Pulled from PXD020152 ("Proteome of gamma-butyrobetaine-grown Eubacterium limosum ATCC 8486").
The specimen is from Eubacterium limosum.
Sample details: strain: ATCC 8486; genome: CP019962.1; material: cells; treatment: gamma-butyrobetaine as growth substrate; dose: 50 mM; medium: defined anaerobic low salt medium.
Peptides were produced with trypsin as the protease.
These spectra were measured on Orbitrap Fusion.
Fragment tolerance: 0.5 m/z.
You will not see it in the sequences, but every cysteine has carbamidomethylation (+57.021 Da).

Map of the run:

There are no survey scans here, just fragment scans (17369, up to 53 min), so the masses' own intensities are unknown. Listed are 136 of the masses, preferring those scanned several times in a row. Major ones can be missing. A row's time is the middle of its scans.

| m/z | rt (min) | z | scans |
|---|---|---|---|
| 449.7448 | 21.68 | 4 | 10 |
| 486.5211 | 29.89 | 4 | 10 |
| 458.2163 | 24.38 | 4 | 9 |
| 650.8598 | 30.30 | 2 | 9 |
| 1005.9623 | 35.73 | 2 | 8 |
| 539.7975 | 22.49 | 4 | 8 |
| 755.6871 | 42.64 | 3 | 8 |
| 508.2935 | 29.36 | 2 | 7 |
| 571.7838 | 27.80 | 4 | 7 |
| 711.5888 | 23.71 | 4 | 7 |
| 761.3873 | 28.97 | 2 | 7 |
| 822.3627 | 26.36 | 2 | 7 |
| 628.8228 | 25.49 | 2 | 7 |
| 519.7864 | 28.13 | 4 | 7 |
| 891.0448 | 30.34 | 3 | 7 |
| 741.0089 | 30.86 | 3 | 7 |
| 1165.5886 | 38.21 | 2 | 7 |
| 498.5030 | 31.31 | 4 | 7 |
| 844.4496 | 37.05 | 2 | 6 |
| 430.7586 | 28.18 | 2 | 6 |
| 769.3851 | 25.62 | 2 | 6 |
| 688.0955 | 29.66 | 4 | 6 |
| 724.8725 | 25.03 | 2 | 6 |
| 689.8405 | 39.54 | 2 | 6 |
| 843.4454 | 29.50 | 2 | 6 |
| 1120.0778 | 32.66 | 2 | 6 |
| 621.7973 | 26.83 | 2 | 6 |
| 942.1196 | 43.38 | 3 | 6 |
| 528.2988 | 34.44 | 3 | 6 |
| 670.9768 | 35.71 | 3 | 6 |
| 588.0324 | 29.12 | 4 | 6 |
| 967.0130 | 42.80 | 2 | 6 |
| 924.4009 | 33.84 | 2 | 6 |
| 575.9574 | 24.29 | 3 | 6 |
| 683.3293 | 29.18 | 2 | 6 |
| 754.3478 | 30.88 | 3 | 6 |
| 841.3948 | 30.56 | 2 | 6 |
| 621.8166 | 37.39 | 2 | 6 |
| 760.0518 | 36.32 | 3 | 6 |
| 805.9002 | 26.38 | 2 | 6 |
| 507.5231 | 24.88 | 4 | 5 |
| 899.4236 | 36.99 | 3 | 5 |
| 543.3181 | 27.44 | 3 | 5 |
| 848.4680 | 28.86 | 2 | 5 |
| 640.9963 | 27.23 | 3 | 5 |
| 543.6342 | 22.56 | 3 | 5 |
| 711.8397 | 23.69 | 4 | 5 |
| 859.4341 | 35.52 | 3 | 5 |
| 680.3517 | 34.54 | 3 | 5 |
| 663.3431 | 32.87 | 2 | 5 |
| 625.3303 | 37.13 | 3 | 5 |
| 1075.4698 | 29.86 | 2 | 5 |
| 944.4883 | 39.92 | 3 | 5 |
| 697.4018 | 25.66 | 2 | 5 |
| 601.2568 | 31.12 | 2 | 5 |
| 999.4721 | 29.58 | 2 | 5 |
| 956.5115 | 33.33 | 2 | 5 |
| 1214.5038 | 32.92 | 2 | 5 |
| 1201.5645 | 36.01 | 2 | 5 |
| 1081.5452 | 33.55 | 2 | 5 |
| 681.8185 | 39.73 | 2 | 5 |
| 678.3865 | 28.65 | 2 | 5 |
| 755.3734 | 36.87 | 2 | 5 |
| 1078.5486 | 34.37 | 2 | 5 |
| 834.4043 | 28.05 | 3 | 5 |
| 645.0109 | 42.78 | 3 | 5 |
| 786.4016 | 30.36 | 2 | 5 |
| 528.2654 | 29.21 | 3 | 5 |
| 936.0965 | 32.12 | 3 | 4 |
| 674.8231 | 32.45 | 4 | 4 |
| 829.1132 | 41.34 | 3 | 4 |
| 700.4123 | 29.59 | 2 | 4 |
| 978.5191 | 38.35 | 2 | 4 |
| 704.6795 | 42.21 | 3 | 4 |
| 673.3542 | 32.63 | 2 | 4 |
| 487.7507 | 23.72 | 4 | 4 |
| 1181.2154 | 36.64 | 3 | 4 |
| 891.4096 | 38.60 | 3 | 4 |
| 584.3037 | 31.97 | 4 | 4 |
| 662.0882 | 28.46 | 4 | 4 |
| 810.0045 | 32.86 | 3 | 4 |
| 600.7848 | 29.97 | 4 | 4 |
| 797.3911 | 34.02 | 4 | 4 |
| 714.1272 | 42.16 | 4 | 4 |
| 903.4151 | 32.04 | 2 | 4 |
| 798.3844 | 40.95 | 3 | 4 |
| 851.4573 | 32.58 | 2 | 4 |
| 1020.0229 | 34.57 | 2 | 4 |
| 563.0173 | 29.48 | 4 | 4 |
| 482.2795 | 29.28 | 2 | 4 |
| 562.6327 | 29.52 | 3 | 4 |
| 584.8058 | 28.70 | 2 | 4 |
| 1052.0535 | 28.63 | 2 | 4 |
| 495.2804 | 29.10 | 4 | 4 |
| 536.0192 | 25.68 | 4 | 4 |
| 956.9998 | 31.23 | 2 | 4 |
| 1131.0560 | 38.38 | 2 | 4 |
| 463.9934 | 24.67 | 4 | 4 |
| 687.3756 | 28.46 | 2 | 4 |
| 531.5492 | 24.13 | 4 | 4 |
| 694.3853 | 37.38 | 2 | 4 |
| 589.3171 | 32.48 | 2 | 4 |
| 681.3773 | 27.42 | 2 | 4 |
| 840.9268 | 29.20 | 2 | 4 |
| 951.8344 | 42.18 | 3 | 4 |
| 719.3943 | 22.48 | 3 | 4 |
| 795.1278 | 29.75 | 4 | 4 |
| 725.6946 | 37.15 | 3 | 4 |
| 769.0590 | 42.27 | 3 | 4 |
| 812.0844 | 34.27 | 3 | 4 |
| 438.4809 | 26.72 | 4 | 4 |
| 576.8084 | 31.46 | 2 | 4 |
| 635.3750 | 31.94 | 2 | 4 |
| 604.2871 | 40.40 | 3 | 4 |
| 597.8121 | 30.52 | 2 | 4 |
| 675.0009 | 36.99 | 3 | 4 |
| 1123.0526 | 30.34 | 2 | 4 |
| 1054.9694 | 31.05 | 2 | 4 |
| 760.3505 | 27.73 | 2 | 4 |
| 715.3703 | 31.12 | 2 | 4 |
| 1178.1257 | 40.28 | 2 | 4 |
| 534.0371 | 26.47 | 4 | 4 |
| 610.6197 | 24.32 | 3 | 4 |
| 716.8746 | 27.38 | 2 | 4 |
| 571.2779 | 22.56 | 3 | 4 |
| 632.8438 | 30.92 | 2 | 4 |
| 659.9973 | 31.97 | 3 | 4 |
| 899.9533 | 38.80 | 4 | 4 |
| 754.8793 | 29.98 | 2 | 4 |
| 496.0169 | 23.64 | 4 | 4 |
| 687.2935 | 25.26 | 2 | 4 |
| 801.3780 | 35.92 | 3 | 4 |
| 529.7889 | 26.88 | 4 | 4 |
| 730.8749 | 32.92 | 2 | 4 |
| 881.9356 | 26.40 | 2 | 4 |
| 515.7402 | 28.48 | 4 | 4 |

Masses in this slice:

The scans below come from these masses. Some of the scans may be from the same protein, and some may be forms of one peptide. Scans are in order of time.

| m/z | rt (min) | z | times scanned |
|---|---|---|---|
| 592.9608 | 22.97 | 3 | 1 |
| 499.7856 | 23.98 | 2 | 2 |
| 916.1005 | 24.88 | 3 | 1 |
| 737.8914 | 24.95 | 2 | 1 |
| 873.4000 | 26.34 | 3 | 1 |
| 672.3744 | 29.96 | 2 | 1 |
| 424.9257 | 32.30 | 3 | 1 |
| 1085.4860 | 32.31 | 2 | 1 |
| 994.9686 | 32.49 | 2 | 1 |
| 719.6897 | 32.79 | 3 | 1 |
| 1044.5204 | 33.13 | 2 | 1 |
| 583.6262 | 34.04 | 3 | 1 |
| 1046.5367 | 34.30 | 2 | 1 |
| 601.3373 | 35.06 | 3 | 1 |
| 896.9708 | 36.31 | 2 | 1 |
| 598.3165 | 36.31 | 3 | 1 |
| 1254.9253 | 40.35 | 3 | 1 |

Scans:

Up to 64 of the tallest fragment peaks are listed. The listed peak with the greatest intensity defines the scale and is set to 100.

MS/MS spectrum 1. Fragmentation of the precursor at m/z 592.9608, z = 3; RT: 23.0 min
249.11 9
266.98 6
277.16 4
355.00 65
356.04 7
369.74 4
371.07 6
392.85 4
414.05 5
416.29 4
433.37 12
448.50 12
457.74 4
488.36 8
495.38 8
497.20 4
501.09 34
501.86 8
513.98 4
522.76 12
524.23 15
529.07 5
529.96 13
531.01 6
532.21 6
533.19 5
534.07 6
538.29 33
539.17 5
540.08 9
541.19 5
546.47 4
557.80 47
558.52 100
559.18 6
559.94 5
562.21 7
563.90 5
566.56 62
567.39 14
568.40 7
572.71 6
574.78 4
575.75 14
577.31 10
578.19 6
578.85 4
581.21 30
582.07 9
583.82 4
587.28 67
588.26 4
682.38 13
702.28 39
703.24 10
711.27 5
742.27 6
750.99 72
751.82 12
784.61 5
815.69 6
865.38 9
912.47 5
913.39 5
Fragment ions:
416.29,y3 +LQR
587.28,y5 +GN
702.28,y6 +N[Deamidated]
865.38,y7 +Y
433.37,y7(2+)
497.20,y8(2+) +Q
682.38,y11(2+) +KIE
750.99,y12(2+) +H
501.09,y12(3+)
277.16,b2 +FE
414.05,b3 +H
912.47,b7
538.29,b8(2+) +Y
524.23,b4-H2O
249.11,a2
588.26,y5 13C
703.24,y6 13C
ID: FEHKIEQYN[Deamidated]GNLQR - highly likely, 95%
From: ATP-dependent protease subunit HslV (hslV, A0AAC9QXT6)

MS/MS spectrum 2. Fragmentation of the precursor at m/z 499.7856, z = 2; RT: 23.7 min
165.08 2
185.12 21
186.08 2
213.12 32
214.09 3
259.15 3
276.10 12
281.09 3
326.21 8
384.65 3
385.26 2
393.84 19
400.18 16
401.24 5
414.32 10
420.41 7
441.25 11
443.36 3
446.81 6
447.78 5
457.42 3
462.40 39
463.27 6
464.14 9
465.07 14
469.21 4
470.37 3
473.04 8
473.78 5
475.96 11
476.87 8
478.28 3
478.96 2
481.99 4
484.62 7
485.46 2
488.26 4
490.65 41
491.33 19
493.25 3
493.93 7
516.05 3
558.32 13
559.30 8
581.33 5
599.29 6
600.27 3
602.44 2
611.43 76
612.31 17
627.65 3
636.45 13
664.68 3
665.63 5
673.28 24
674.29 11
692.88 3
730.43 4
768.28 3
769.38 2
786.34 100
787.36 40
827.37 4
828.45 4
Fragment ions:
400.18,y3 +PQR
558.32,y5 +GT
673.28,y6 +D
786.34,y7 +L
393.84,y7(2+)
213.12,b2 +IV
326.21,b3 +L
441.25,b4 +D
599.29,b6 +GT
768.28,y7-H2O
581.33,b6-H2O
185.12,a2
490.65,parent-H2O(2+)
401.24,y3 13C
600.27,b6 13C
674.29,y6 13C
787.36,y7 13C
ID: IVLDGTPQR - almost certain, 99%
From: Large ribosomal subunit protein bL28 (rpmB, A0AAC9W3G3)

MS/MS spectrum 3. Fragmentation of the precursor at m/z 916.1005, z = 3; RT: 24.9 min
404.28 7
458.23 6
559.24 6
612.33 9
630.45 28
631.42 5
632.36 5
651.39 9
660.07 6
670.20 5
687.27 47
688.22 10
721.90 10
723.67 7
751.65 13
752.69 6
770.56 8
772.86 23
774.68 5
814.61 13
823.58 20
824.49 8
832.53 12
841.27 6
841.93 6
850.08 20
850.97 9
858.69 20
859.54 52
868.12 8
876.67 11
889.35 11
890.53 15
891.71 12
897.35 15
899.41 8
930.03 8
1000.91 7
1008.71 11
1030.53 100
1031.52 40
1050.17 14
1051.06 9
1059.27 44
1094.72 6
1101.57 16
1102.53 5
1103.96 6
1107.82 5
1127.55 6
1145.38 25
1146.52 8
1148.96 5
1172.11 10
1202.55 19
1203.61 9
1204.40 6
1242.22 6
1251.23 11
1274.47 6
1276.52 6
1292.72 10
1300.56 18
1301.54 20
Fragment ions:
404.28,y4
630.45,y6 +PE
1030.53,y10
1101.57,y11 +A
1202.55,y12 +T
1301.54,y13 +V
651.39,y13(2+)
1094.72,y22(2+)
1145.38,y23(2+) +T
458.23,b4
559.24,b5 +T
687.27,b6 +Q
841.27,b8 +PG
823.58,b16(2+)
858.69,b17(2+) +A
1008.71,b20(2+) +DPS
1059.27,b21(2+) +T
1107.82,b22(2+) +P
1172.11,b23(2+) +E
1251.23,b25(2+) +GT
612.33,y6-H2O
814.61,b16-H2O(2+)
850.08,b17-H2O(2+)
1050.17,b21-H2O(2+)
1242.22,b25-H2O(2+)
1300.56,b26(2+) or y26-H2O(2+)
631.42,y6 13C
688.22,b6 13C
1031.52,y10 13C
1102.53,y11 13C
1203.61,y12 13C
ID: KNNTTQPGDTAGMEVTADPSTPEGTVK - almost certain, 99%
From: Lipoprotein (B2M23_17545, A0AAC9W4I9)

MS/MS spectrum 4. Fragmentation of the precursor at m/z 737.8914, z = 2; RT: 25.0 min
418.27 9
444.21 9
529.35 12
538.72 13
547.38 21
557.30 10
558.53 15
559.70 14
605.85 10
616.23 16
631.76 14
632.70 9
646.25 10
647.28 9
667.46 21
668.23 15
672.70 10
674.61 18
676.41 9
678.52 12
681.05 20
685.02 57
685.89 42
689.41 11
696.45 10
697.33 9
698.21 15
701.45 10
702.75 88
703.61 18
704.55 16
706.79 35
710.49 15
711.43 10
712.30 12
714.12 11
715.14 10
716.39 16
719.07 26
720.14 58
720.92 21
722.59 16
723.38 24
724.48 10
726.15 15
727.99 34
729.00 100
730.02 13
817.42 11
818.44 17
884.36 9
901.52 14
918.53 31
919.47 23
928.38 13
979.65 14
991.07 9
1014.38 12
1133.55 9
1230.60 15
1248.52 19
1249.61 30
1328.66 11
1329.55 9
Fragment ions:
418.27,y4
547.38,y5 +E
646.25,y6 +V
817.42,y8 +NG
918.53,y9 +T
1133.55,y11 +SQ
1248.52,y12 +D
557.30,b5
928.38,b9
1328.66,b13
901.52,y9-NH3
1230.60,y12-H2O
529.35,a5 or y5-H2O
729.00,parent-H2O(2+)
919.47,y9 13C
1329.55,b13 13C
ID: ILDSQTNGVEATVK - almost certain, 99%
From: Lipoprotein (B2M23_17545, A0AAC9W4I9)

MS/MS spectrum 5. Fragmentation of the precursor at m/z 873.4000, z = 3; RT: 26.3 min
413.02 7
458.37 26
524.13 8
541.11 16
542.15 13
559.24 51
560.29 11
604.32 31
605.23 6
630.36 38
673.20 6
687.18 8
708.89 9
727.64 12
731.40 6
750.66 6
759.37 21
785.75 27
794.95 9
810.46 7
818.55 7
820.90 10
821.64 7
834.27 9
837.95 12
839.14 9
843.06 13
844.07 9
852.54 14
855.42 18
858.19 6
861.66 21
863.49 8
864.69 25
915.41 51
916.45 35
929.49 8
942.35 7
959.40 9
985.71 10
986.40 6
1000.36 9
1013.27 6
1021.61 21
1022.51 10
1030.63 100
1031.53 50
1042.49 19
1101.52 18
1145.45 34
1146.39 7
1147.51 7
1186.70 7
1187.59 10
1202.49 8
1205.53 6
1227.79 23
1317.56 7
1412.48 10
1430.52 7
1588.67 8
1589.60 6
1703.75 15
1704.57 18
Relative to scan 3, this peptide measures about 128.10 Da lighter. Shared peaks include scan 3's y6, y11, y12 and y23(2+). Moved by the same mass, divided by the ion's charge: that scan's b6 to 559.24 (b5 here), b16(2+) to 759.37 (b15(2+) here), b17(2+) to 794.95 (b16(2+) here).
Fragment ions:
630.36,y6
731.40,y7 +T
818.55,y8 +S
915.41,y9 +P
458.37,y9(2+)
1101.52,y11 +AD
1202.49,y12 +T
1145.45,y23(2+)
559.24,b5
929.49,b9
1000.36,b10 +A
1317.56,b13 +GME
708.89,b14(2+) +V
759.37,b15(2+) +T
1588.67,b16 +A
794.95,b16(2+)
1703.75,b17 +D
852.54,b17(2+)
1021.61,y21-H2O(2+)
1186.70,y24-H2O(2+)
785.75,b16-H2O(2+)
1227.79,b25-H2O(2+)
1030.63,y21(2+) or y10
560.29,b5 13C
916.45,y9 13C
1589.60,b16 13C
1704.57,b17 13C
ID: NNTTQPGDTAGMEVTADPSTPEGTVK - almost certain, 99%
From: Lipoprotein (B2M23_17545, A0AAC9W4I9)

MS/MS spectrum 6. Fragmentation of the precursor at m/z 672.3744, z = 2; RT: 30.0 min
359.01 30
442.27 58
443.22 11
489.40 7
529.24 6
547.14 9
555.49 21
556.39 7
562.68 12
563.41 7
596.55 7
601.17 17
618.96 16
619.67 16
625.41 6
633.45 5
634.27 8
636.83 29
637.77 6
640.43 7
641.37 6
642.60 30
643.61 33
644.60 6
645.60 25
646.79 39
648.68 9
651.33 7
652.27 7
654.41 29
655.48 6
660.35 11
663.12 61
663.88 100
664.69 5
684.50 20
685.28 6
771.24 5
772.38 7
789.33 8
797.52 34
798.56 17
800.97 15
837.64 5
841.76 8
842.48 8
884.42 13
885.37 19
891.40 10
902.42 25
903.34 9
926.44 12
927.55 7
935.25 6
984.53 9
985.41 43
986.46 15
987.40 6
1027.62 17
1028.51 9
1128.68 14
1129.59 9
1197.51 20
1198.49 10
Fragment ions:
442.27,y4
555.49,y5 +L
684.50,y6 +E
797.52,y7 +L
926.44,y8 +E
1027.62,y9 +T
1128.68,y10 +T
547.14,b5
660.35,b6 +L
789.33,b7 +E
902.42,b8 +L
1197.51,b11 +PVV
529.24,b5-H2O
772.38,b7-NH3
884.42,b8-H2O
885.37,b8-NH3
663.12,parent-H2O(2+)
443.22,y4 13C
556.39,y5 13C
798.56,y7 13C
903.34,b8 13C
927.55,y8 13C
1028.51,y9 13C
1129.59,y10 13C
1198.49,b11 13C
ID: TNTTELELPVVK - almost certain, 99%
From: Lipoprotein (B2M23_17545, A0AAC9W4I9)

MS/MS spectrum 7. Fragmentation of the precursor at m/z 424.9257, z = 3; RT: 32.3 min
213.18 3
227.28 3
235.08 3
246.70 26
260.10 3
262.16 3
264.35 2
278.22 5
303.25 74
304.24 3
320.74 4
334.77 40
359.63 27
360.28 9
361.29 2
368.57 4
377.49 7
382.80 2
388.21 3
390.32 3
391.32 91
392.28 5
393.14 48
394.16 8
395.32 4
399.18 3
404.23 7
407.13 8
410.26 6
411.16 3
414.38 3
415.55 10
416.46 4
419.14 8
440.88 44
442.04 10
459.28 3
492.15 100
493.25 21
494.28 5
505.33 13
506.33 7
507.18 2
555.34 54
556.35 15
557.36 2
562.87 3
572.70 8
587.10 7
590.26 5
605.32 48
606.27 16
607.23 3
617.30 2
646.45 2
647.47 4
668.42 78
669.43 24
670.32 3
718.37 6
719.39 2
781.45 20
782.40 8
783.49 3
Fragment ions:
262.16,y2 +DK
393.14,y3 +M
492.15,y4 +V
246.70,y4(2+)
605.32,y5 +I
303.25,y5(2+)
718.37,y6 +L
359.63,y6(2+)
555.34,b5
278.22,b5(2+)
668.42,b6 +L
334.77,b6(2+)
781.45,b7 +I
391.32,b7(2+)
440.88,b8(2+) +V
419.14,parent-H2O(3+)
394.16,y3 13C
493.25,y4 13C
556.35,b5 13C
606.27,y5 13C
669.43,b6 13C
719.39,y6 13C
782.40,b7 13C
ID: KLEALLIVMDK - almost certain, 99%
From: ATP-dependent protease subunit HslV (hslV, A0AAC9QXT6)

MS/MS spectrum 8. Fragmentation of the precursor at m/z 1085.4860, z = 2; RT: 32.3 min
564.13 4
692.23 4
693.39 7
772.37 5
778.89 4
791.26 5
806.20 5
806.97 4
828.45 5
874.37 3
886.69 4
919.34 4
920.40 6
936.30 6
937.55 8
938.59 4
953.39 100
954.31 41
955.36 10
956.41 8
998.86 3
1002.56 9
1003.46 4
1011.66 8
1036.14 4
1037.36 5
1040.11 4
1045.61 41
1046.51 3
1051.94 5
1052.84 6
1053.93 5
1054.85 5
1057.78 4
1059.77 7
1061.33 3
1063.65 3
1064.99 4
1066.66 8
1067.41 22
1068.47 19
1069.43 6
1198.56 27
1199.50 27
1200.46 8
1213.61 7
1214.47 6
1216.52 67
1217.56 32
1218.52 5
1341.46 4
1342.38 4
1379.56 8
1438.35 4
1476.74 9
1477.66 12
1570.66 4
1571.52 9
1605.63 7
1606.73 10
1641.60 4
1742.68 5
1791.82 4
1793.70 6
Fragment ions: none
ID: no peptide assigned

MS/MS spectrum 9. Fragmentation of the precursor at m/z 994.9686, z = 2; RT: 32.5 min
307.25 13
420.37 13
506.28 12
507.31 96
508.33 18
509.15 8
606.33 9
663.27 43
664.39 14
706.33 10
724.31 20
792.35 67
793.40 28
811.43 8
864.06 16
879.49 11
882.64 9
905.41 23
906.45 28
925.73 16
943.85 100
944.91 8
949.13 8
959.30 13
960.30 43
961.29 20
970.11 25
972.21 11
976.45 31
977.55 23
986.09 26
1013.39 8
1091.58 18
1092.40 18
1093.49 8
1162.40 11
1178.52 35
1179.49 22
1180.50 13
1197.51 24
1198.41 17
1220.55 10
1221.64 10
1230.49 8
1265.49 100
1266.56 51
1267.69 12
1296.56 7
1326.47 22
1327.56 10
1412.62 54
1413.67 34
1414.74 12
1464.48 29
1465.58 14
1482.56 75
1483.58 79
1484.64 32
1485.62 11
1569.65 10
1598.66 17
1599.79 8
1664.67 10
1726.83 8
Fragment ions:
307.25,y2 +CK
420.37,y3 +I
507.31,y4 +S
606.33,y5 +V
663.27,y6 +G
792.35,y7 +E
905.41,y8 +I
976.45,y9 +A
1091.58,y10 +D
1178.52,y11 +S
1265.49,y12 +S
1412.62,y13 +F
1483.58,y14 +A
1598.66,y15 +D
1726.83,y17 +GA
864.06,y17(2+)
506.28,b5
724.31,b7 +AF
811.43,b8 +S
1013.39,b10 +SD
1197.51,b12 +AI
1326.47,b13 +E
1482.56,b15 +GV
1569.65,b16 +S
706.33,b7-H2O
1664.67,b17-H2O
986.09,parent-H2O(2+)
508.33,y4 13C
664.39,y6 13C
793.40,y7 13C
977.55,y9 13C
1198.41,b12 13C
1266.56,y12 13C
1327.56,b13 13C
1413.67,y13 13C
1484.64,y14 13C
1599.79,y15 13C
ID: YVGADAFSSDAIEGVSICK - almost certain, 99%
From: Cobalamin-binding protein (B2M23_02130, A0AAC9W139)

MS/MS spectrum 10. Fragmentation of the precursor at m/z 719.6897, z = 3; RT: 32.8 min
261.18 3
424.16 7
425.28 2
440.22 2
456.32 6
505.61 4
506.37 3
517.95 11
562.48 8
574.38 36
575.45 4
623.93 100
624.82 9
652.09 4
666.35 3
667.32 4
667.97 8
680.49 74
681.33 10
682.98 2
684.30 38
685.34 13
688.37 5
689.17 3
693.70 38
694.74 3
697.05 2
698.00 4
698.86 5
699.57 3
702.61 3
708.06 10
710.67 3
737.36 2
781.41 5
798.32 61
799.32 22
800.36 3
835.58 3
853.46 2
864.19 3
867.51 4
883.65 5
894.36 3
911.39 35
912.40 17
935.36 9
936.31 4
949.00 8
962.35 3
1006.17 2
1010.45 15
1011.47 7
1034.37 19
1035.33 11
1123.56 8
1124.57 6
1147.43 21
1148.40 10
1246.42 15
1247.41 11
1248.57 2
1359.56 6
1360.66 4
Fragment ions:
261.18,y2 +NK
424.16,y3 +Y
684.30,y5 +PY
798.32,y6 +N
911.39,y7 +I
456.32,y7(2+)
1010.45,y8 +V
1123.56,y9 +L
562.48,y9(2+)
864.19,b8
935.36,b9 +A
1034.37,b10 +V
517.95,b10(2+)
1147.43,b11 +L
574.38,b11(2+)
1246.42,b12 +V
623.93,b12(2+)
1359.56,b13 +I
680.49,b13(2+)
737.36,b14(2+) +N
867.51,b16(2+) +PY
949.00,b17(2+) +Y
666.35,y5-H2O
667.32,y5-NH3
894.36,y7-NH3
425.28,y3 13C
685.34,y5 13C
799.32,y6 13C
912.40,y7 13C
936.31,b9 13C
1011.47,y8 13C
1035.33,b10 13C
1124.57,y9 13C
1148.40,b11 13C
1247.41,b12 13C
1360.66,b13 13C
ID: YAEEQGADAVLVINPYYNK - almost certain, 99%
From: 4-hydroxy-tetrahydrodipicolinate synthase (dapA, A0AAC9QUG3)

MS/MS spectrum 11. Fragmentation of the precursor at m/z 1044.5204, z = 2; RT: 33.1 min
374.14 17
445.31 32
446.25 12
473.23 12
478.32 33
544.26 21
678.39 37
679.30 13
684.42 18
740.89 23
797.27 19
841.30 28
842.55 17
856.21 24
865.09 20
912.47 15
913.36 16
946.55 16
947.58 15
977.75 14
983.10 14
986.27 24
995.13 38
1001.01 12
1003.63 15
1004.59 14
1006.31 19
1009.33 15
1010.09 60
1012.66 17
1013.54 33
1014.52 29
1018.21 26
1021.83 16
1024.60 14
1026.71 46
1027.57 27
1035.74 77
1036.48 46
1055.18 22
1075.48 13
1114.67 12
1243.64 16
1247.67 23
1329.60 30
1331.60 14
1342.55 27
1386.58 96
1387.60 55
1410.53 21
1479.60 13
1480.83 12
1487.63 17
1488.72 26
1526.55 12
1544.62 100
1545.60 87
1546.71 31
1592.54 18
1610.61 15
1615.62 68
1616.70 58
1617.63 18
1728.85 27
Fragment ions:
478.32,y4
678.39,y6 +SI
841.30,y7 +Y
912.47,y8 +A
1013.54,y9 +T
1329.60,y12 +SND
1386.58,y13 +G
1487.63,y14 +T
1544.62,y15 +G
1615.62,y16 +A
1728.85,y17 +I
865.09,y17(2+)
946.55,y18(2+) +Y
995.13,y19(2+) +P
473.23,b4
544.26,b5 +A
1075.48,b11
1247.67,b13 +TA
1410.53,b14 +Y
1610.61,b16 +SI
684.42,b7-H2O
1479.60,b15-H2O
445.31,a4
1035.74,parent-H2O(2+)
1036.48,parent-NH3(2+)
679.30,y6 13C
1387.60,y13 13C
1545.60,y15 13C
1616.70,y16 13C
ID: VPYIAGTGSNDTAYSIMLSK - almost certain, 99%
From: 4-hydroxy-tetrahydrodipicolinate synthase (dapA, A0AAC9QUG3)

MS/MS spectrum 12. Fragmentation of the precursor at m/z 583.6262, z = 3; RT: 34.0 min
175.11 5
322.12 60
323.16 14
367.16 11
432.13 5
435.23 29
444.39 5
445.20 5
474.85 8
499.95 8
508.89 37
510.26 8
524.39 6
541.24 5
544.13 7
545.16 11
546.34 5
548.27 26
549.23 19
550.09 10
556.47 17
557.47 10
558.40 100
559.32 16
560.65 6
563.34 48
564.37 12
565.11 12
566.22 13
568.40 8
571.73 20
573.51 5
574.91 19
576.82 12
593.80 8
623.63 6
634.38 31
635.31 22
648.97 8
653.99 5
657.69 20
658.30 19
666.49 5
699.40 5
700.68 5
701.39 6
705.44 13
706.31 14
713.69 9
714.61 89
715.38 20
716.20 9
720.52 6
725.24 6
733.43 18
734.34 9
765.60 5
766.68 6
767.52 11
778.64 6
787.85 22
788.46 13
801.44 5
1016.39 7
Fragment ions:
175.11,y1 +R
322.12,y2 +F
435.23,y3 +I
563.34,y4 +Q
634.38,y5 +A
733.43,y6 +V
367.16,y6(2+)
720.52,y12(2+)
510.26,b5
444.39,b8(2+) +ITY
1016.39,b9 +E
508.89,b9(2+)
558.40,b10(2+) +V
593.80,b11(2+) +A
657.69,b12(2+) +Q
714.61,b13(2+) +I
787.85,b14(2+) +F
706.31,b7-H2O
648.97,b12-H2O(2+)
705.44,b13-H2O(2+)
564.37,y4 13C
734.34,y6 13C
ID: GDHEAITYEVAQIFR - almost certain, 99%
From: DUF2284 domain-containing protein (PTZ04_04395, A0ABT5UNN3)

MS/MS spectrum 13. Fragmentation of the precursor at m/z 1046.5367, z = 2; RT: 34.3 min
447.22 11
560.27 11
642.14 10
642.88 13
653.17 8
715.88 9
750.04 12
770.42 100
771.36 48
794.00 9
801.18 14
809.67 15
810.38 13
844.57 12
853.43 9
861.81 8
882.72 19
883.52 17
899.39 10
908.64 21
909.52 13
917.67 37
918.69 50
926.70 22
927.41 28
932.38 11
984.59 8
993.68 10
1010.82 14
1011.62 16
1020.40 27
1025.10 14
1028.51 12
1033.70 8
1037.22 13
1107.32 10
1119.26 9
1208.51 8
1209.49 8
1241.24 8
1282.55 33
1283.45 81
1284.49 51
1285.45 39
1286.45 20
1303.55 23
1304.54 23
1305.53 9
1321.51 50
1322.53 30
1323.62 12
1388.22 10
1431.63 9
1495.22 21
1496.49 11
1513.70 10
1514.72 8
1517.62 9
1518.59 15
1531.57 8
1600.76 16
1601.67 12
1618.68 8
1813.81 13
Fragment ions:
447.22,y5
770.42,y8 +PIL
984.59,y10 +TL
1600.76,y16
801.18,y16(2+)
882.72,y17(2+) +Y
1107.32,b10
1208.51,b11 +T
1321.51,b12 +L
1531.57,b14 +PI
1303.55,b12-H2O
1304.54,b12-NH3
1813.81,b17-NH3
560.27,y6 or b5-H2O
1513.70,y15 or b14-H2O
1037.22,parent-H2O(2+)
771.36,y8 13C
1305.53,b12-NH3 13C
1322.53,b12 13C
1601.67,y16 13C
ID: LDVYSGNDDQTLPILSVGGK picked at isotope +1 - highly likely, 90%
From: 4-hydroxy-tetrahydrodipicolinate synthase (dapA, A0AAC9QUG3)

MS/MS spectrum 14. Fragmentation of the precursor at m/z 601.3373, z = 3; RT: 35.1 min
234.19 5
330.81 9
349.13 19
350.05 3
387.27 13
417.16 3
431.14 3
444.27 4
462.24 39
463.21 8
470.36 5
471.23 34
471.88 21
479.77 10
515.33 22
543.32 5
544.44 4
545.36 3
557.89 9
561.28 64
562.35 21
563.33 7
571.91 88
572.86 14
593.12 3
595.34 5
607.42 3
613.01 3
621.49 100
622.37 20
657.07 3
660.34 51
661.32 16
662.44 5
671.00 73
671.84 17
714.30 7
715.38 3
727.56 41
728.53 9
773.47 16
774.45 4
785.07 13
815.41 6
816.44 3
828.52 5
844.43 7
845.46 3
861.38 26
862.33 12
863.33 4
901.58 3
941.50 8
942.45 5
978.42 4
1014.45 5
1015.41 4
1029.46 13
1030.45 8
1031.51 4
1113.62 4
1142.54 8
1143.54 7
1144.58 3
Fragment ions:
234.19,y2 +SK
349.13,y3 +D
462.24,y4 +I
561.28,y5 +V
660.34,y6 +V
330.81,y6(2+)
773.47,y7 +L
387.27,y7(2+)
844.43,y8 +A
941.50,y9 +P
471.23,y9(2+)
470.36,b4
714.30,b6 +ED
861.38,b7 +F
431.14,b7(2+)
479.77,b8(2+) +P
1029.46,b9 +A
515.33,b9(2+)
1142.54,b10 +L
571.91,b10(2+)
621.49,b11(2+) +V
671.00,b12(2+) +V
727.56,b13(2+) +I
785.07,b14(2+) +D
444.27,y4-H2O
543.32,y5-H2O
350.05,y3 13C
463.21,y4 13C
562.35,y5 13C
661.32,y6 13C
715.38,b6 13C
774.45,y7 13C
845.46,y8 13C
862.33,b7 13C
942.45,y9 13C
1030.45,b9 13C
1143.54,b10 13C
ID: KLEVEDFPALVVIDSK - almost certain, 99%
From: Fe-S-containing hydro-lyase (B2M23_15605, A0AAC9QW79)

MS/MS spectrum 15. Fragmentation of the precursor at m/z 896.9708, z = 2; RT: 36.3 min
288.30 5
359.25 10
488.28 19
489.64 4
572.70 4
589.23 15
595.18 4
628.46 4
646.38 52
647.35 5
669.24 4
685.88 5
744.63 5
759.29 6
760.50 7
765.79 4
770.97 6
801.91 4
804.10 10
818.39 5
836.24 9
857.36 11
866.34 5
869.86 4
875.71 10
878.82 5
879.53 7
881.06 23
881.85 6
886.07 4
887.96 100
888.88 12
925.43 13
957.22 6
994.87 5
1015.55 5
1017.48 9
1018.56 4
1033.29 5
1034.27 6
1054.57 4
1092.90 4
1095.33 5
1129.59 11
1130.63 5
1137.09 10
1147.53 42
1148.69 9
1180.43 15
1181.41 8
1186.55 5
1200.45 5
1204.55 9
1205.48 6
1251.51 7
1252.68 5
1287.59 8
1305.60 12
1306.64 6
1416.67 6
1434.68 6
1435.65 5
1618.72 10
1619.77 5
Fragment ions:
359.25,y3 +ALR
488.28,y4 +E
589.23,y5 +T
646.38,y6 +G
759.29,y7 +L
1017.48,y9 +EE
1180.43,y10 +Y
1251.51,y11 +A
804.10,y14(2+) +EIL
1034.27,b9
1147.53,b10 +L
1204.55,b11 +G
1305.60,b12 +T
1434.68,b13 +E
1618.72,b15 +AL
595.18,b6-H2O
1129.59,b10-H2O
1186.55,b11-H2O
1287.59,b12-H2O
1416.67,b13-H2O
887.96,parent-H2O(2+)
647.35,y6 13C
1018.56,y9 13C
1130.63,b10-H2O 13C
1148.69,b10 13C
1181.41,y10 13C
1205.48,b11 13C
1252.68,y11 13C
1306.64,b12 13C
1435.65,b13 13C
1619.77,b15 13C
ID: SVEILAYEELGTEALR - almost certain, 99%
From: Fe-S-containing hydro-lyase (B2M23_15605, A0AAC9QW79)

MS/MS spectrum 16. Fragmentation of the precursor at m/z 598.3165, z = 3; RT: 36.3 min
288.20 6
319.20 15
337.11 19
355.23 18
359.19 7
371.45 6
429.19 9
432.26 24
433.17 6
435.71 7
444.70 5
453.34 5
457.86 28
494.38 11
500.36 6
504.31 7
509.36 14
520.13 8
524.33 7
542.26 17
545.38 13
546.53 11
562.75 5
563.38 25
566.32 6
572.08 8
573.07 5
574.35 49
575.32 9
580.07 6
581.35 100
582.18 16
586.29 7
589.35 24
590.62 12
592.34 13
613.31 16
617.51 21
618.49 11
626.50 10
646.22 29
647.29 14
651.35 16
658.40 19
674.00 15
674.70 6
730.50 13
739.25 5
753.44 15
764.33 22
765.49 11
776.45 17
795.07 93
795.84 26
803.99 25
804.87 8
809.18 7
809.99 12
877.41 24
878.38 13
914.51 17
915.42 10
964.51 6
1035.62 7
The same neutral mass as scan 15, in a different charge state and at about the same time. Shared peaks include scan 15's y3, y5, y6 and y14(2+).
Fragment ions:
359.19,y3 +ALR
589.35,y5 +TE
646.22,y6 +G
509.36,y9(2+) +EEL
590.62,y10(2+) +Y
626.50,y11(2+) +A
739.25,y13(2+) +IL
803.99,y14(2+) +E
429.19,b4
542.26,b5 +L
613.31,b6 +A
776.45,b7 +Y
453.34,b8(2+) +E
574.35,b10(2+) +EL
753.44,b14(2+)
809.99,b15(2+) +L
435.71,y8-H2O(2+)
500.36,y9-H2O(2+)
795.07,y14-H2O(2+)
524.33,b5-H2O
592.34,parent-H2O(3+)
647.29,y6 13C
ID: SVEILAYEELGTEALR - almost certain, 99%
From: Fe-S-containing hydro-lyase (B2M23_15605, A0AAC9QW79)

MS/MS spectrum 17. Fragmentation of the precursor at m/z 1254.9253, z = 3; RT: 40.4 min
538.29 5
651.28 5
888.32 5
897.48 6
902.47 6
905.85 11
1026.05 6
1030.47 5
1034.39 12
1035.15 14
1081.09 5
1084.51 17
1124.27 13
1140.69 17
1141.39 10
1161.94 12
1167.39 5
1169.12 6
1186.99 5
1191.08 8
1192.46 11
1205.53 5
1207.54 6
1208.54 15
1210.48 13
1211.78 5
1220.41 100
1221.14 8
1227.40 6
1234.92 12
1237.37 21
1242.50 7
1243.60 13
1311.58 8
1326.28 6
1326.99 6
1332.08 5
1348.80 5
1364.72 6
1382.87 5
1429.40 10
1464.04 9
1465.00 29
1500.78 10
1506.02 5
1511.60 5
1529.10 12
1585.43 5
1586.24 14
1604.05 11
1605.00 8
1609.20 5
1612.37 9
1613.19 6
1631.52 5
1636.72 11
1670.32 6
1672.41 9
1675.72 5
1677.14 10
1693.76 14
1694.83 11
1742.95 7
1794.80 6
Fragment ions: none
ID: none found

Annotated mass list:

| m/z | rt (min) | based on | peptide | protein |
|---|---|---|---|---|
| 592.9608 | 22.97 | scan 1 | FEHKIEQYN[Deamidated]GNLQR | hslV |
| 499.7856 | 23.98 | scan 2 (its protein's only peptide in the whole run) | IVLDGTPQR | rpmB (rests on one peptide) |
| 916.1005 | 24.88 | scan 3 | KNNTTQPGDTAGMEVTADPSTPEGTVK | Lipoprotein (A0AAC9W4I9) |
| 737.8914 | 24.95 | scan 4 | ILDSQTNGVEATVK | Lipoprotein (A0AAC9W4I9) |
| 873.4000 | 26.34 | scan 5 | NNTTQPGDTAGMEVTADPSTPEGTVK | Lipoprotein (A0AAC9W4I9) |
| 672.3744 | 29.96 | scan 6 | TNTTELELPVVK | Lipoprotein (A0AAC9W4I9) |
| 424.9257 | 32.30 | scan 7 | KLEALLIVMDK | hslV |
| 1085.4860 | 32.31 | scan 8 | unknown | - |
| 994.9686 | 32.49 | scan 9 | YVGADAFSSDAIEGVSICK | Cobalamin-binding protein (A0AAC9W139) |
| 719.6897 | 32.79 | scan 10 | YAEEQGADAVLVINPYYNK | dapA |
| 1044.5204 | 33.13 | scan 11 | VPYIAGTGSNDTAYSIMLSK | dapA |
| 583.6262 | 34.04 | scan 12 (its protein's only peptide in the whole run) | GDHEAITYEVAQIFR | DUF2284 domain-containing protein (A0ABT5UNN3) (rests on one peptide) |
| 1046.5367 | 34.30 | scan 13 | LDVYSGNDDQTLPILSVGGK picked at isotope +1 | dapA |
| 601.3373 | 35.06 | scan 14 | KLEVEDFPALVVIDSK | Fe-S-containing hydro-lyase (A0AAC9QW79) |
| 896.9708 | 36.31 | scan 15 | SVEILAYEELGTEALR | Fe-S-containing hydro-lyase (A0AAC9QW79) |
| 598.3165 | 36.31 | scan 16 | SVEILAYEELGTEALR | Fe-S-containing hydro-lyase (A0AAC9QW79) |
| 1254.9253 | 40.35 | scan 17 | unknown | - |

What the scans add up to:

- Scans 1 and 7: 2 peptides of ATP-dependent protease subunit HslV (hslV, A0AAC9QXT6). These scans cover residues 65-78 and 95-105 of its 177 residues.
- Scans 3, 4, 5 and 6: 4 peptides of Lipoprotein (B2M23_17545, A0AAC9W4I9). These scans cover residues 25-51, 114-127 and 163-174 of its 213 residues.
- Scans 10, 11 and 13: 3 peptides of 4-hydroxy-tetrahydrodipicolinate synthase (dapA, A0AAC9QUG3). These scans cover residues 73-111 and 183-202 of its 293 residues.
- Scans 14, 15 and 16: 2 peptides of Fe-S-containing hydro-lyase (B2M23_15605, A0AAC9QW79). These scans cover residues 138-169 of its 187 residues.